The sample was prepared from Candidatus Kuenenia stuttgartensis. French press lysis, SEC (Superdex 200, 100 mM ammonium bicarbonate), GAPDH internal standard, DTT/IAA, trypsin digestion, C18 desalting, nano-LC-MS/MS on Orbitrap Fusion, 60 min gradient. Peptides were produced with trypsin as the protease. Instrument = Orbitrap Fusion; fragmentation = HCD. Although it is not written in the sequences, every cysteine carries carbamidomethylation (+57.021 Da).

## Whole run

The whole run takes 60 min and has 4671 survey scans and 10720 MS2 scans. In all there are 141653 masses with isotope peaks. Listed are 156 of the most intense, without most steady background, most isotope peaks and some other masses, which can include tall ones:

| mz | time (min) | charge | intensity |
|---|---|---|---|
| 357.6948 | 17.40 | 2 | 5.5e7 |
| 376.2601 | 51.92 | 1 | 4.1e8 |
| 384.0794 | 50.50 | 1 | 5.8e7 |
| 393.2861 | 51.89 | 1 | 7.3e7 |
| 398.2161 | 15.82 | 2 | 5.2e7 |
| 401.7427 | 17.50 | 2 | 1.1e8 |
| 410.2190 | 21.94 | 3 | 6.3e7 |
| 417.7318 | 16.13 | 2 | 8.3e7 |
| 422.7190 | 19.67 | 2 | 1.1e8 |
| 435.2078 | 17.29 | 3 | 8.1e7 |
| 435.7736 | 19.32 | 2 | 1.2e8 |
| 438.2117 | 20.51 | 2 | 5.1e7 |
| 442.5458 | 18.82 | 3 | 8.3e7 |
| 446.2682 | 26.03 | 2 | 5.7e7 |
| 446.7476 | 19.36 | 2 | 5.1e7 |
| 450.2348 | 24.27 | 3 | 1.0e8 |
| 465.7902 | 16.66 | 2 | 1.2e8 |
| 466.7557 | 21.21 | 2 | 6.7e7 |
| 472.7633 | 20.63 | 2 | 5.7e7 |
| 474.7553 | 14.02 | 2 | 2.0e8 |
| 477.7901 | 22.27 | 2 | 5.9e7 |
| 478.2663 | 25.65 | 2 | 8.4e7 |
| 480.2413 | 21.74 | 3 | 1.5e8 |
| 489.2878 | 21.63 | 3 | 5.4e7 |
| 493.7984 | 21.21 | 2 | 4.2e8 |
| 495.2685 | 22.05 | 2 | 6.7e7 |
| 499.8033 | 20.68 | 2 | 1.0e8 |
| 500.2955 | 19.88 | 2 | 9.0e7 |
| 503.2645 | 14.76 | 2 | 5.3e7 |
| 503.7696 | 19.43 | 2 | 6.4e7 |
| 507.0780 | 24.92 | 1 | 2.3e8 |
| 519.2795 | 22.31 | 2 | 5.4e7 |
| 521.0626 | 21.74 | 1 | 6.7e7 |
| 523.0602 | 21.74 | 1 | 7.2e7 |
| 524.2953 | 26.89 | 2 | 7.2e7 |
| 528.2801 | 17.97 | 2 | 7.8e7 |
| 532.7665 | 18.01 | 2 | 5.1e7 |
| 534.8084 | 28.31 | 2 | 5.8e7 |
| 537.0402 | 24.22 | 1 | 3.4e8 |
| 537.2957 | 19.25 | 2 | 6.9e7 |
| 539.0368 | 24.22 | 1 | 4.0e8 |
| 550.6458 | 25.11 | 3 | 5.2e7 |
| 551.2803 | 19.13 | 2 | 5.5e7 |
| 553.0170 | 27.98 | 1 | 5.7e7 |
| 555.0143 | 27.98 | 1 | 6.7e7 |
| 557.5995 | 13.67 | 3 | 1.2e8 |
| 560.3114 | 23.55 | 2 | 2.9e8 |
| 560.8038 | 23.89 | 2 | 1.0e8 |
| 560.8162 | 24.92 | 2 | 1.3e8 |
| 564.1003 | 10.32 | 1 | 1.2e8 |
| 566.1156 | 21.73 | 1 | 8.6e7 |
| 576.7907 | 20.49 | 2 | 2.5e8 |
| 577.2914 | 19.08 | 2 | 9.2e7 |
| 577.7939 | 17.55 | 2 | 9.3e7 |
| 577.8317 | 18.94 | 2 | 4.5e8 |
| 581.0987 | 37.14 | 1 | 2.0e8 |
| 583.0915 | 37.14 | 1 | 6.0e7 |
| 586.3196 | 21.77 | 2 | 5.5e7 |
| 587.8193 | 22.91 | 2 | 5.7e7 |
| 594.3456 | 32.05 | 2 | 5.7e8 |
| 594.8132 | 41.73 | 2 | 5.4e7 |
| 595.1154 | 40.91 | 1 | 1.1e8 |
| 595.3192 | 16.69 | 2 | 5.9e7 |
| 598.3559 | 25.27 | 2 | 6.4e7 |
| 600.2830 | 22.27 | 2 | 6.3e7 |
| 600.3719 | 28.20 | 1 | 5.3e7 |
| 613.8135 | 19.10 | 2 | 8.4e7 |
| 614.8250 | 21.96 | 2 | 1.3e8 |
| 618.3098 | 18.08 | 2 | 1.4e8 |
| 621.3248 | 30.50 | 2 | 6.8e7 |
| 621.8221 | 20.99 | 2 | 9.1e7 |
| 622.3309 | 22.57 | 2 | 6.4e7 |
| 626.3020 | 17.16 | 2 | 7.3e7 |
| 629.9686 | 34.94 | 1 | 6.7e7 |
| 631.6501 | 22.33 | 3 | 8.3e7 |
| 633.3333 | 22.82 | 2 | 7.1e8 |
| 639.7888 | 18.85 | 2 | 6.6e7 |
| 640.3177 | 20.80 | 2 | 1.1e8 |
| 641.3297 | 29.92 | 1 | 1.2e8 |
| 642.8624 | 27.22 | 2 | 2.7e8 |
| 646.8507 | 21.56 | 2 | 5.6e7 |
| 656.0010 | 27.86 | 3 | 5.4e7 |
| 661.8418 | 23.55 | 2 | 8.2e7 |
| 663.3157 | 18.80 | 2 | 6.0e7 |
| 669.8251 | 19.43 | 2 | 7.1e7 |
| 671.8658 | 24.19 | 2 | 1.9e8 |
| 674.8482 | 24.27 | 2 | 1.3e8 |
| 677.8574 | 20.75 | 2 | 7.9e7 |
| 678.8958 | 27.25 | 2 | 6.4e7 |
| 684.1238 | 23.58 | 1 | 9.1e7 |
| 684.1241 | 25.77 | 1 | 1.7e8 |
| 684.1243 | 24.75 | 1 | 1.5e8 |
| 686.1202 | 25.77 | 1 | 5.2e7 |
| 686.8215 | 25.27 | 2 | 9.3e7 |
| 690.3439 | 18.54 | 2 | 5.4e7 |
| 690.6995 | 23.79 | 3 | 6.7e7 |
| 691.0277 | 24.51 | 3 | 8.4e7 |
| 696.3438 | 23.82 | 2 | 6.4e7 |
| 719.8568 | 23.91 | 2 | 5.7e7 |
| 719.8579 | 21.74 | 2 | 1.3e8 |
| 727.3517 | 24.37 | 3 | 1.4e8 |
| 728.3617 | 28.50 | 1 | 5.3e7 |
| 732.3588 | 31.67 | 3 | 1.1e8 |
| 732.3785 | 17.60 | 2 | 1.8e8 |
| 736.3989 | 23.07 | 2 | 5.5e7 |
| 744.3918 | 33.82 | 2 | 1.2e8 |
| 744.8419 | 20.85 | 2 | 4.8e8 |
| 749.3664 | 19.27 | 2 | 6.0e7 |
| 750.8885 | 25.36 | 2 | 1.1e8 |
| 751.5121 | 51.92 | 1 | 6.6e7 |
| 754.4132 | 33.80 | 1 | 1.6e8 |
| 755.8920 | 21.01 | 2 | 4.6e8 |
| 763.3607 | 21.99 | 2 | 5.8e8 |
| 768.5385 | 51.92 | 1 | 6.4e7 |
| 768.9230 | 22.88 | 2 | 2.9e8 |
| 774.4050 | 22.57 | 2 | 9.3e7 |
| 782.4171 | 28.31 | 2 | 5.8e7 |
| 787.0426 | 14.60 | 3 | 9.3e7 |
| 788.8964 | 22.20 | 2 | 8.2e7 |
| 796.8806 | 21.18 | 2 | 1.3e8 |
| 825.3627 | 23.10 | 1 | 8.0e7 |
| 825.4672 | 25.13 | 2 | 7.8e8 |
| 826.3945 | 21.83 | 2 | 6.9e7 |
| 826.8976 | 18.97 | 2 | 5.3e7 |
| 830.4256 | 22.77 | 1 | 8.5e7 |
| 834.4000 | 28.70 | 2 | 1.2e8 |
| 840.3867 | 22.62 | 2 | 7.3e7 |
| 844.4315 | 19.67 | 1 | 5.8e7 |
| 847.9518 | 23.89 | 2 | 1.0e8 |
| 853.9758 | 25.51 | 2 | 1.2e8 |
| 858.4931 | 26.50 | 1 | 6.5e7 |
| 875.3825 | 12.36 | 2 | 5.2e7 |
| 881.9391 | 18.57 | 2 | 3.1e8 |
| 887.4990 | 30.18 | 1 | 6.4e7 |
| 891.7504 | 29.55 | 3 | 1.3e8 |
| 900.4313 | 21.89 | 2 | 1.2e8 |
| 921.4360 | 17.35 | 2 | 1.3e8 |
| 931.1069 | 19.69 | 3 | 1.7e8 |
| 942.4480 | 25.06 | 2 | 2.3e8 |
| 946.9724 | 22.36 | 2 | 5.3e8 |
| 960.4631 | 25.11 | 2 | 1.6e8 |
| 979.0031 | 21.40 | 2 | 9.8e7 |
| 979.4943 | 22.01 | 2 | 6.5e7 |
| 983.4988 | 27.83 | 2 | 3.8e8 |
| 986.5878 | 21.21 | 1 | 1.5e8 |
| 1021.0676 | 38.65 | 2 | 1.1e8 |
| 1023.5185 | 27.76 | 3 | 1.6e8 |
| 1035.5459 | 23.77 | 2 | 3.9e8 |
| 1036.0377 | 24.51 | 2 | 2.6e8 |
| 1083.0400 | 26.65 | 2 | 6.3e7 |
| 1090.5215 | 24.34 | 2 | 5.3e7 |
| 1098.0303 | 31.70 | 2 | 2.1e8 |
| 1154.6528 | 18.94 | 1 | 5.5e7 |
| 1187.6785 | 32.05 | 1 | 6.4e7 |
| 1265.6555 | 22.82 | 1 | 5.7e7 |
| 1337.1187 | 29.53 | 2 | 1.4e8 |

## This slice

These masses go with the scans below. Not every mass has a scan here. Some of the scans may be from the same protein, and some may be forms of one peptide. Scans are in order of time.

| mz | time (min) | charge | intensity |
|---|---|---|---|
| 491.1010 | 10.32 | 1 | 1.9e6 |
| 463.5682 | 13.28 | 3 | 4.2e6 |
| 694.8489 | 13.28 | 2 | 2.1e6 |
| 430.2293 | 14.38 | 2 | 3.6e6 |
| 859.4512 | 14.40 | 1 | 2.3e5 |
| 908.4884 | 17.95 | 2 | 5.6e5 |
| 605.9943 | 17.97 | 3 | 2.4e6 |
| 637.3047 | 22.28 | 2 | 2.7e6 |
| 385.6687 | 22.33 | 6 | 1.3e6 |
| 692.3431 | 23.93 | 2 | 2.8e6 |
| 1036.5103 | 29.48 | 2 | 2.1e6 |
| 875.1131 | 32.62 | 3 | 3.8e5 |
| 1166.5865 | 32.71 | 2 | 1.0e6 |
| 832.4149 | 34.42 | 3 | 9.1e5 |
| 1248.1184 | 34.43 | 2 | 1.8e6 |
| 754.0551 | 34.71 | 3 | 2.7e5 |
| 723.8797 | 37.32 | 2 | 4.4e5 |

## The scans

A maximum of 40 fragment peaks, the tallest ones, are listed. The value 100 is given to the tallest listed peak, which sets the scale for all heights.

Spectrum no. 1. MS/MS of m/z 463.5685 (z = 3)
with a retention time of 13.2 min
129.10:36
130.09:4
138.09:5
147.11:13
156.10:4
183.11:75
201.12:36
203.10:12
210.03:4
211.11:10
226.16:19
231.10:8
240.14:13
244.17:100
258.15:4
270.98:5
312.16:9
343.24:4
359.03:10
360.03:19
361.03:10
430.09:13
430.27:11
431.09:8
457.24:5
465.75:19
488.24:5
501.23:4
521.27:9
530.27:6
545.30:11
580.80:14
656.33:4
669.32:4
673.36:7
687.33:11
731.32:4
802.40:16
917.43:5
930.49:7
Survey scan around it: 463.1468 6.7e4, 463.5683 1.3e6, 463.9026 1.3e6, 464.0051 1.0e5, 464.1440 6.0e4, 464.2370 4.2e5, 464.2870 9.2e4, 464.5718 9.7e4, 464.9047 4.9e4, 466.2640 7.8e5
What it could be: {"EVTEKEQDSVPK": "99%"}
From: Uncharacterized protein (KSMBR1_3706, A0A2C9CJT6, Kuenenia stuttgartiensis)
Peak assignments: 244.17: y2 | 201.12: a2 | 129.10: y1-H2O | 465.75: y8(2+) | 226.16: y2-H2O | 802.40: y7 | 580.80: y10(2+) | 240.14: internal EK-H2O | 147.11: y1 | 203.10: internal TE-CO | 430.27: y4 | 545.30: y5 | 211.11: b2-H2O | 521.27: y9-H2O(2+) | 312.16: b3-H2O | 231.10: internal TE | 930.49: y8 | 673.36: y6 | 530.27: y9(2+) | 457.24: y8-NH3(2+) | 488.24: internal TEKE | 343.24: y3 | 501.23: internal KEQD | 258.15: internal EK | 656.33: y6-NH3 | 130.09: y1-NH3

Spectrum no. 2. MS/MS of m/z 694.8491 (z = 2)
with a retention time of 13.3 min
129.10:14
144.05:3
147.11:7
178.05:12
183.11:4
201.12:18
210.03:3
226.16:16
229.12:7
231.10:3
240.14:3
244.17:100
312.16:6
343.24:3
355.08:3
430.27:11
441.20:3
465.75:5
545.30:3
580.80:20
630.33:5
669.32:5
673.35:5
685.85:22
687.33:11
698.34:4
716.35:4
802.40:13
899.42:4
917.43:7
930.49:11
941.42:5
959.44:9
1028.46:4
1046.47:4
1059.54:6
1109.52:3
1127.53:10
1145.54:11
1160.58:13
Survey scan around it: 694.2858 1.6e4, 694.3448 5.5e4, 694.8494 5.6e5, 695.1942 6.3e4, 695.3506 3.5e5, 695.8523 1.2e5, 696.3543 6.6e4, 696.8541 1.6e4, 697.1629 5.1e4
The same neutral mass as scan 1, in a different charge state and at about the same time. Shared peaks include scan 1's y3, y4, y5, y6, y7, y8, y8(2+) and y10(2+).
What it could be: {"EVTEKEQDSVPK": "99%"}
From: Uncharacterized protein (KSMBR1_3706, A0A2C9CJT6, Kuenenia stuttgartiensis)
Peak assignments: 244.17: y2 | 685.85: p-H2O(2+) | 580.80: y10(2+) | 201.12: a2 | 226.16: y2-H2O | 129.10: y1-H2O | 1160.58: y10 | 802.40: y7 | 1145.54: b10 | 430.27: y4 | 930.49: y8 | 1127.53: b10-H2O | 959.44: b8 | 147.11: y1 | 229.12: b2 | 1059.54: y9 | 312.16: b3-H2O | 673.35: y6 | 630.33: y11(2+) | 941.42: b8-H2O | 465.75: y8(2+) | 1028.46: b9-H2O | 716.35: b6 | 1046.47: b9 | 698.34: b6-H2O | 441.20: b4-H2O | 231.10: internal TE | 343.24: y3 | 545.30: y5

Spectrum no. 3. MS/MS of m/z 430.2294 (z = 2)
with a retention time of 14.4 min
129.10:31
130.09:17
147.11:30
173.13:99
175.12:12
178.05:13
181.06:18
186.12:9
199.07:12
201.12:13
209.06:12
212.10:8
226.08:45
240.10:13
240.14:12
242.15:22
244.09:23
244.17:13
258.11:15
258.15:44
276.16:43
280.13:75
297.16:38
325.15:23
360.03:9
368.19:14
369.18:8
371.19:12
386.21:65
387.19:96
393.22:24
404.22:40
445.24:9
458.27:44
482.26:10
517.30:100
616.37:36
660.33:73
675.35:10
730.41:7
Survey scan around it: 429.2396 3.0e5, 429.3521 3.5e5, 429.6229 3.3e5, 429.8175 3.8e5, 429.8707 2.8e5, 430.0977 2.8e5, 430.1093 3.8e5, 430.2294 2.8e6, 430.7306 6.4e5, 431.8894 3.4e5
What it could be: {"ENVLQEK": "99%"}
From: Uncharacterized protein (KSMBR1_3706, A0A2C9CJT6, Kuenenia stuttgartiensis)
Peak assignments: 517.30: y4 | 387.19: y3-NH3 | 386.21: y3-H2O | 226.08: b2-H2O | 258.15: y2-H2O | 276.16: y2 | 404.22: y3 | 616.37: y5 | 129.10: y1-H2O | 147.11: y1 | 244.09: b2 | 325.15: b3-H2O | 242.15: internal LQ | 130.09: y1-NH3 | 258.11: internal QE | 240.10: internal QE-H2O | 371.19: internal LQE | 730.41: y6

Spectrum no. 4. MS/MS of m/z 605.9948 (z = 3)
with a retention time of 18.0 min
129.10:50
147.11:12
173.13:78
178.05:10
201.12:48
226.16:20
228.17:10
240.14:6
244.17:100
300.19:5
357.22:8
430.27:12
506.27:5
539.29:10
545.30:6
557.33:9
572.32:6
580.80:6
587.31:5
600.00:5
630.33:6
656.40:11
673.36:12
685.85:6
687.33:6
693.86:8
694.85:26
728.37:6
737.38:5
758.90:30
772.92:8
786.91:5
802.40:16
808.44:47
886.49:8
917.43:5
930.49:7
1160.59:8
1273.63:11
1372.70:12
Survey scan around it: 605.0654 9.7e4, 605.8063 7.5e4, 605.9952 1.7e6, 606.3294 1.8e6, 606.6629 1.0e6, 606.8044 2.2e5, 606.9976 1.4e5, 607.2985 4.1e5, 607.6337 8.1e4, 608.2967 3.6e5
Compared with scan 1, this peptide measures about 427.28 Da heavier. Recurring here: that scan's y1, y2, y4, y5, y6, y7, y8 and y10(2+).
What it could be: {"TVVKEVTEKEQDSVPK": "99%"}
From: Uncharacterized protein (KSMBR1_3706, A0A2C9CJT6, Kuenenia stuttgartiensis)
Peak assignments: 244.17: y2 | 173.13: a2 | 129.10: y1-H2O | 201.12: b2 | 808.44: y14(2+) | 758.90: y13(2+) | 694.85: y12(2+) | 226.16: y2-H2O | 802.40: y7 | 147.11: y1 | 430.27: y4 | 673.36: y6 | 656.40: b6 | 228.17: internal VK | 539.29: y14(3+) | 557.33: b5 | 1160.59: y10 | 693.86: b12(2+) | 357.22: internal VKE | 886.49: b8 | 930.49: y8 | 685.85: y12-H2O(2+) | 572.32: b10(2+) | 728.37: b13-H2O(2+) | 630.33: y11(2+) | 545.30: y5 | 580.80: y10(2+) | 600.00: p-H2O(3+) | 300.19: b3 | 786.91: b14(2+) | 737.38: b13(2+) | 506.27: y13(3+)

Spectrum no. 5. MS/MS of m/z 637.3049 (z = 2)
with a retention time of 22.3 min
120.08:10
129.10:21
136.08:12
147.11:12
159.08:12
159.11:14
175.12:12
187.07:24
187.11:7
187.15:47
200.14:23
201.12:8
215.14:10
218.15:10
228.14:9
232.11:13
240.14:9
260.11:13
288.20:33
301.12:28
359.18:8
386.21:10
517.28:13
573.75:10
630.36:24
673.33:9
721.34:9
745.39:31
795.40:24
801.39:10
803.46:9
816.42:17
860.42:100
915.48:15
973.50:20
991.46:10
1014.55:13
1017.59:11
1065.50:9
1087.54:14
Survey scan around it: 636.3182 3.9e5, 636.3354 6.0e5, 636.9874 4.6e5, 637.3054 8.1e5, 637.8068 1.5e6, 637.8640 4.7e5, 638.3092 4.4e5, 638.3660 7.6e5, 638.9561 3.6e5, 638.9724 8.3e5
What it could be: {"GENIDDLNDLR": "99%"}
From: Uncharacterized protein (KSMBR1_3706, A0A2C9CJT6, Kuenenia stuttgartiensis)
Peak assignments: 860.42: y7 | 288.20: y2 | 745.39: y6 | 301.12: b3 | 187.07: b2 | 630.36: y5 | 200.14: internal NI-CO | 973.50: y8 | 1087.54: y9 | 517.28: y4 | 159.08: a2 | 175.12: y1 | 386.21: y3-NH3 | 228.14: internal NI

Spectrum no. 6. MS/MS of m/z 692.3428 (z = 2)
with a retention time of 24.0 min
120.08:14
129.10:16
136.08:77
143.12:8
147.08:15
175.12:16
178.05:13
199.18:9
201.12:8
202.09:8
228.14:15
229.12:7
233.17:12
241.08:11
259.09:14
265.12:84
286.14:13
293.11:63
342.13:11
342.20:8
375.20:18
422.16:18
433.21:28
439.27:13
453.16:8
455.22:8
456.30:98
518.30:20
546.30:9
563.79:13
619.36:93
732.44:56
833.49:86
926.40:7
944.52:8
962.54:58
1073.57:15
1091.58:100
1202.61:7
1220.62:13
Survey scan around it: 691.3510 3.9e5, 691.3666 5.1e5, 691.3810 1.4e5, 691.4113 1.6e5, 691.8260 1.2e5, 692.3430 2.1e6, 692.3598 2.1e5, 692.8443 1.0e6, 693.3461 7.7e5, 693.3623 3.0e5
What it could be: {"YEEETLYPALR": "99%"}
From: Hemerythrin-like domain-containing protein (KsCSTR_01370, Q1PV08, Kuenenia stuttgartiensis)
Peak assignments: 1091.58: y9 | 456.30: y4 | 619.36: y5 | 833.49: y7 | 265.12: a2 | 136.08: Y immonium | 293.11: b2 | 962.54: y8 | 732.44: y6 | 422.16: b3 | 175.12: y1 | 1073.57: y9-H2O | 259.09: internal EE | 1220.62: y10 | 439.27: y4-NH3 | 241.08: internal EE-H2O | 546.30: y9(2+) | 944.52: y8-H2O | 1202.61: y10-H2O

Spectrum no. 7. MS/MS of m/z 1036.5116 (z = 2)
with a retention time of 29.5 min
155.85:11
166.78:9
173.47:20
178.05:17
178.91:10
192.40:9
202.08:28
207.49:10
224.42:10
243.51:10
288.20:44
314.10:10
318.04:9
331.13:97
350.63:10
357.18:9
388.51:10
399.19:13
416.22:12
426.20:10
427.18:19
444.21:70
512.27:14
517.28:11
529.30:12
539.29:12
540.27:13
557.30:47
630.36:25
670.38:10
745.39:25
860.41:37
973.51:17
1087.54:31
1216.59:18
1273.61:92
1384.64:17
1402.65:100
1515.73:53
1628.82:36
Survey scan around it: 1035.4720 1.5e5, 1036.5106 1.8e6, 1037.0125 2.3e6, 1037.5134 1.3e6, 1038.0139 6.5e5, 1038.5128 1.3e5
Relative to scan 5, the neutral mass is about 798.41 Da heavier. Recurring here: that scan's y2, y4, y5, y6, y7, y8 and y9.
What it could be: {"SNEILIEGENIDDLNDLR": "99%"}
From: Uncharacterized protein (KSMBR1_3706, A0A2C9CJT6, Kuenenia stuttgartiensis)
Peak assignments: 1402.65: y12 | 331.13: b3 | 1273.61: y11 | 444.21: b4 | 1515.73: y13 | 557.30: b5 | 288.20: y2 | 860.41: y7 | 1628.82: y14 | 1087.54: y9 | 202.08: b2 | 630.36: y5 | 745.39: y6 | 427.18: b4-NH3 | 1216.59: y10 | 1384.64: y12-H2O | 973.51: y8 | 540.27: b5-NH3 | 539.29: b5-H2O | 416.22: a4 | 529.30: a5 | 517.28: y4 | 426.20: b4-H2O | 670.38: b6 | 314.10: b3-NH3 | 357.18: internal NEI

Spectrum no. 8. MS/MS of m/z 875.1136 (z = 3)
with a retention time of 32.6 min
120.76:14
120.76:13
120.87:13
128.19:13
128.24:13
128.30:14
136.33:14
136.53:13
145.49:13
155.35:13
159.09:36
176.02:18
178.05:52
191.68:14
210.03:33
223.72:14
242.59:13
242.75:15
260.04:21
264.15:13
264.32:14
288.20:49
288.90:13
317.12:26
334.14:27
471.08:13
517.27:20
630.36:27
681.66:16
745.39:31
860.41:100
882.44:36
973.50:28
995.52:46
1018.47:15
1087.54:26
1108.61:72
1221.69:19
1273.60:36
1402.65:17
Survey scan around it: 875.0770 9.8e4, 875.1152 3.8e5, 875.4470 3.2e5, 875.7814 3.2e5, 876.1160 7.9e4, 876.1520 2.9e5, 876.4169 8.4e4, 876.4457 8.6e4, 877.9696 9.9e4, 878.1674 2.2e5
Compared with scan 7, the neutral mass is about 551.31 Da heavier. The peaks in common include scan 7's y4, y5, y6, y7, y8, y9, y11 and y12. Moved by the same mass: that scan's b3 to 882.44 (b7 here), b4 to 995.52 (b8 here), b5 to 1108.61 (b9 here), b6 to 1221.69 (b10 here).
What it could be: {"KYIFSNEILIEGENIDDLNDLR": "99%"}
From: Uncharacterized protein (KSMBR1_3706, A0A2C9CJT6, Kuenenia stuttgartiensis)
Peak assignments: 860.41: y7 | 1108.61: b9 | 288.20: y2 | 995.52: b8 | 1273.60: y11 | 882.44: b7 | 745.39: y6 | 973.50: y8 | 630.36: y5 | 1087.54: y9 | 517.27: y4 | 1221.69: b10 | 1402.65: y12

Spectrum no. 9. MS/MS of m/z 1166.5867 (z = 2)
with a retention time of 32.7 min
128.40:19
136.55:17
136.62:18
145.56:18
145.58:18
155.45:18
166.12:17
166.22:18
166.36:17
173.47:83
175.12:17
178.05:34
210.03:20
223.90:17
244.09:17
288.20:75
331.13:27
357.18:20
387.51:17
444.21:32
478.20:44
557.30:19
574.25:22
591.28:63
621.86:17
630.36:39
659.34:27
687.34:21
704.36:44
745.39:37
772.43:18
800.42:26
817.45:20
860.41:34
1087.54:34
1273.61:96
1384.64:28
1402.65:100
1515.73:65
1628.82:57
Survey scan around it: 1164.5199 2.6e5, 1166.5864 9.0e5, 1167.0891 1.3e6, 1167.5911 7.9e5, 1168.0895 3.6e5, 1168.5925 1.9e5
Compared with scan 7, the neutral mass is about 260.15 Da heavier. Recurring here: scan 7's y5, y6, y7, y9, y11, y12, y13 and y14. Moved by the same mass: that scan's b3 to 591.28 (b5 here), b4 to 704.36 (b6 here), b5 to 817.45 (b7 here).
What it could be: {"IFSNEILIEGENIDDLNDLR": "99%"}
From: Uncharacterized protein (KSMBR1_3706, A0A2C9CJT6, Kuenenia stuttgartiensis)
Peak assignments: 1402.65: y12 | 1273.61: y11 | 288.20: y2 | 1515.73: y13 | 591.28: b5 | 1628.82: y14 | 478.20: internal FSNE | 704.36: b6 | 630.36: y5 | 745.39: y6 | 860.41: y7 | 1087.54: y9 | 444.21: internal SNEI | 1384.64: y12-H2O | 331.13: internal SNE | 800.42: b7-NH3 | 574.25: b5-NH3 | 687.34: b6-NH3 | 817.45: b7 | 357.18: internal NEI | 175.12: y1 | 244.09: internal NE

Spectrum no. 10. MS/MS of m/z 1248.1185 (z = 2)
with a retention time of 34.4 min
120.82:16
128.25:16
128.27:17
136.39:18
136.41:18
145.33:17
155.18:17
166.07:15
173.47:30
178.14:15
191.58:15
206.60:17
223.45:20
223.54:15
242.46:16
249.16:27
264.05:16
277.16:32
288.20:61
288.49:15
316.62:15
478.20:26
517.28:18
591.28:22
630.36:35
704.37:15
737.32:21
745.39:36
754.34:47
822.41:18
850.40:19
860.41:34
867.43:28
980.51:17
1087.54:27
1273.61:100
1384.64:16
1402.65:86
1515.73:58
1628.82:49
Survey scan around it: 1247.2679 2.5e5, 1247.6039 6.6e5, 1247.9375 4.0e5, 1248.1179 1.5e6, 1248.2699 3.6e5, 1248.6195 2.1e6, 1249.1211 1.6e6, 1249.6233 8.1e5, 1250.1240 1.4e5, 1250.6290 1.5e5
Relative to scan 8, this peptide measures about 128.10 Da lighter. The peaks in common include that scan's y2, y4, y5, y6, y7, y9, y11 and y12. Shifted by that mass: scan 8's b7 to 754.34 (b6 here), b8 to 867.43 (b7 here), b9 to 980.51 (b8 here).
What it could be: {"YIFSNEILIEGENIDDLNDLR": "99%"}
From: Uncharacterized protein (KSMBR1_3706, A0A2C9CJT6, Kuenenia stuttgartiensis)
Peak assignments: 1273.61: y11 | 1402.65: y12 | 288.20: y2 | 1515.73: y13 | 1628.82: y14 | 754.34: b6 | 745.39: y6 | 630.36: y5 | 860.41: y7 | 277.16: b2 | 867.43: b7 | 1087.54: y9 | 249.16: a2 | 478.20: internal FSNE | 737.32: b6-NH3 | 850.40: b7-NH3 | 517.28: y4 | 980.51: b8 | 1384.64: y12-H2O

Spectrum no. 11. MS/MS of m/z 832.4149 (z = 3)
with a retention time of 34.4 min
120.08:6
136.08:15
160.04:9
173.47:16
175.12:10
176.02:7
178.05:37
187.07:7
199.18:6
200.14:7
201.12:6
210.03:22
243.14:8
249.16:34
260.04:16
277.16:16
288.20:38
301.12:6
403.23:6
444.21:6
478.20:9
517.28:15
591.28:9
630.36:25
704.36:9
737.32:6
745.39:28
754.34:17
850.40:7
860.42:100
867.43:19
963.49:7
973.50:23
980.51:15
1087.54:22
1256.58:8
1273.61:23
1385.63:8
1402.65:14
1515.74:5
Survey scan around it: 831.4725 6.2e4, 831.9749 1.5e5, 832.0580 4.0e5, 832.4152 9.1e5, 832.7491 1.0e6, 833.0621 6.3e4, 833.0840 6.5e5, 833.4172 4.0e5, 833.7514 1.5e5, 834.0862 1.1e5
The same neutral mass as scan 10, at another charge and at about the same time. The peaks in common include that scan's y4, y5, y6, y7, y9, y11, y12 and y13.
What it could be: {"YIFSNEILIEGENIDDLNDLR": "99%"}
From: Uncharacterized protein (KSMBR1_3706, A0A2C9CJT6, Kuenenia stuttgartiensis)
Peak assignments: 860.42: y7 | 288.20: y2 | 249.16: a2 | 745.39: y6 | 630.36: y5 | 1273.61: y11 | 973.50: y8 | 1087.54: y9 | 867.43: b7 | 754.34: b6 | 277.16: b2 | 136.08: Y immonium | 980.51: b8 | 517.28: y4 | 1402.65: y12 | 175.12: y1 | 478.20: internal FSNE | 243.14: internal EI | 1385.63: y12-NH3 | 1256.58: y11-NH3 | 850.40: b7-NH3 | 187.07: internal EG | 963.49: b8-NH3 | 120.08: F immonium | 737.32: b6-NH3 | 301.12: internal GEN | 444.21: internal SNEI | 403.23: y3 | 1515.74: y13

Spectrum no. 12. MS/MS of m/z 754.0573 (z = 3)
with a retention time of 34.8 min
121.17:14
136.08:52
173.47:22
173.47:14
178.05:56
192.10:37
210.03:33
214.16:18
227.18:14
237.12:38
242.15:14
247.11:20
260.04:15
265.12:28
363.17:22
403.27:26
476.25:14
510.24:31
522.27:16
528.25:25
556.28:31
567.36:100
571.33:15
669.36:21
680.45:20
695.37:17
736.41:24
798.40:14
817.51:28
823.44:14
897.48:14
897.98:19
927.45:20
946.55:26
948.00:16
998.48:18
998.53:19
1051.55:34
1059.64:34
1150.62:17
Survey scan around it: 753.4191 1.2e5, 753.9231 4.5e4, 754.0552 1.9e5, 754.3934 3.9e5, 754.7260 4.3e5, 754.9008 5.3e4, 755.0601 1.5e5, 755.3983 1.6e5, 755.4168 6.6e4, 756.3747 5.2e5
What it could be: {"YTTTDDVEYIIEHLPPVVR": "90%"}
From: Cysteine desulfurase (nifS, Q1Q2D8, Kuenenia stuttgartiensis)
Peak assignments: 567.36: y5 | 136.08: Y immonium | 237.12: a2 | 1059.64: y9 | 265.12: b2 | 817.51: y7 | 946.55: y8 | 680.45: y6 | 247.11: b2-H2O | 998.53: y17(2+) | 897.98: y15(2+) isotope | 948.00: y16(2+) | 897.48: y15(2+)

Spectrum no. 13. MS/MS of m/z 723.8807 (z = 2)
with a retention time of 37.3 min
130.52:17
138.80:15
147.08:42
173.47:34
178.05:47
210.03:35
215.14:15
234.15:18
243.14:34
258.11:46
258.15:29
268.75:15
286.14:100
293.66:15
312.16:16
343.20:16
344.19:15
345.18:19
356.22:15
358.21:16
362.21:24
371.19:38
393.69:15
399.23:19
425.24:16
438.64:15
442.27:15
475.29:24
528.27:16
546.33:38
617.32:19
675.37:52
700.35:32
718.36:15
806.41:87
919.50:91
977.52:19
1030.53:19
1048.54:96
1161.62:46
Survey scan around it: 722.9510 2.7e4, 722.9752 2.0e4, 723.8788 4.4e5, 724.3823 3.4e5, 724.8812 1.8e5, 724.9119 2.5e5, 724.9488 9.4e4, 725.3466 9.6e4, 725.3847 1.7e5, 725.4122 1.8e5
What it could be: {"DGLLELMEALQSK": "99%"}
From: Hemerythrin-like domain-containing protein (KsCSTR_01370, Q1PV08, Kuenenia stuttgartiensis)
Peak assignments: 286.14: b3 | 1048.54: y9 | 919.50: y8 | 806.41: y7 | 675.37: y6 | 1161.62: y10 | 546.33: y5 | 243.14: internal LE | 258.15: a3 | 362.21: y3 | 475.29: y4 | 399.23: b4 | 1030.53: y9-H2O | 345.18: y3-NH3 | 234.15: y2 | 528.27: b5 | 344.19: y3-H2O | 215.14: internal LE-CO | 356.22: internal LLE

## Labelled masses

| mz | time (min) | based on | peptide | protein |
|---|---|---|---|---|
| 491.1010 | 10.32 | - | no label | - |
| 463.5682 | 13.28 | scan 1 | EVTEKEQDSVPK | Uncharacterized protein (A0A2C9CJT6) |
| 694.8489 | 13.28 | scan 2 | EVTEKEQDSVPK | Uncharacterized protein (A0A2C9CJT6) |
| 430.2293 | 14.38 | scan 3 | ENVLQEK | Uncharacterized protein (A0A2C9CJT6) |
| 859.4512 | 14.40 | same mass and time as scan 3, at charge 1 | ENVLQEK | Uncharacterized protein (A0A2C9CJT6) |
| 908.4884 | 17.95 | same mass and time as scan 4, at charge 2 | TVVKEVTEKEQDSVPK | Uncharacterized protein (A0A2C9CJT6) |
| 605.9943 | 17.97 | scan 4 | TVVKEVTEKEQDSVPK | Uncharacterized protein (A0A2C9CJT6) |
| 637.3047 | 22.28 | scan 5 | GENIDDLNDLR | Uncharacterized protein (A0A2C9CJT6) |
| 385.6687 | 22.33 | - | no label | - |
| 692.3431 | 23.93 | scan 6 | YEEETLYPALR | Hemerythrin-like domain-containing protein (Q1PV08) |
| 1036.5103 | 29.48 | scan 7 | SNEILIEGENIDDLNDLR | Uncharacterized protein (A0A2C9CJT6) |
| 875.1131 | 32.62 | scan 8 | KYIFSNEILIEGENIDDLNDLR | Uncharacterized protein (A0A2C9CJT6) |
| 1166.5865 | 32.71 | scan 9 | IFSNEILIEGENIDDLNDLR | Uncharacterized protein (A0A2C9CJT6) |
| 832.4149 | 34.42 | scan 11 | YIFSNEILIEGENIDDLNDLR | Uncharacterized protein (A0A2C9CJT6) |
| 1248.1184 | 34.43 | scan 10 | YIFSNEILIEGENIDDLNDLR | Uncharacterized protein (A0A2C9CJT6) |
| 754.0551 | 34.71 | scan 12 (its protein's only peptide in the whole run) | YTTTDDVEYIIEHLPPVVR | nifS (rests on one peptide) |
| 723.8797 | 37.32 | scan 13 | DGLLELMEALQSK | Hemerythrin-like domain-containing protein (Q1PV08) |

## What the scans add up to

- Scans 1, 2, 3, 4, 5, 7, 8, 9, 10 and 11: 8 peptides of Uncharacterized protein (KSMBR1_3706, A0A2C9CJT6, Kuenenia stuttgartiensis). These scans cover residues 7-13, 38-53 and 59-80 of its 199 residues.
- Scans 6 and 13: 2 peptides of Hemerythrin-like domain-containing protein (KsCSTR_01370, Q1PV08, Kuenenia stuttgartiensis). These scans cover residues 19-31 and 53-63 of its 160 residues.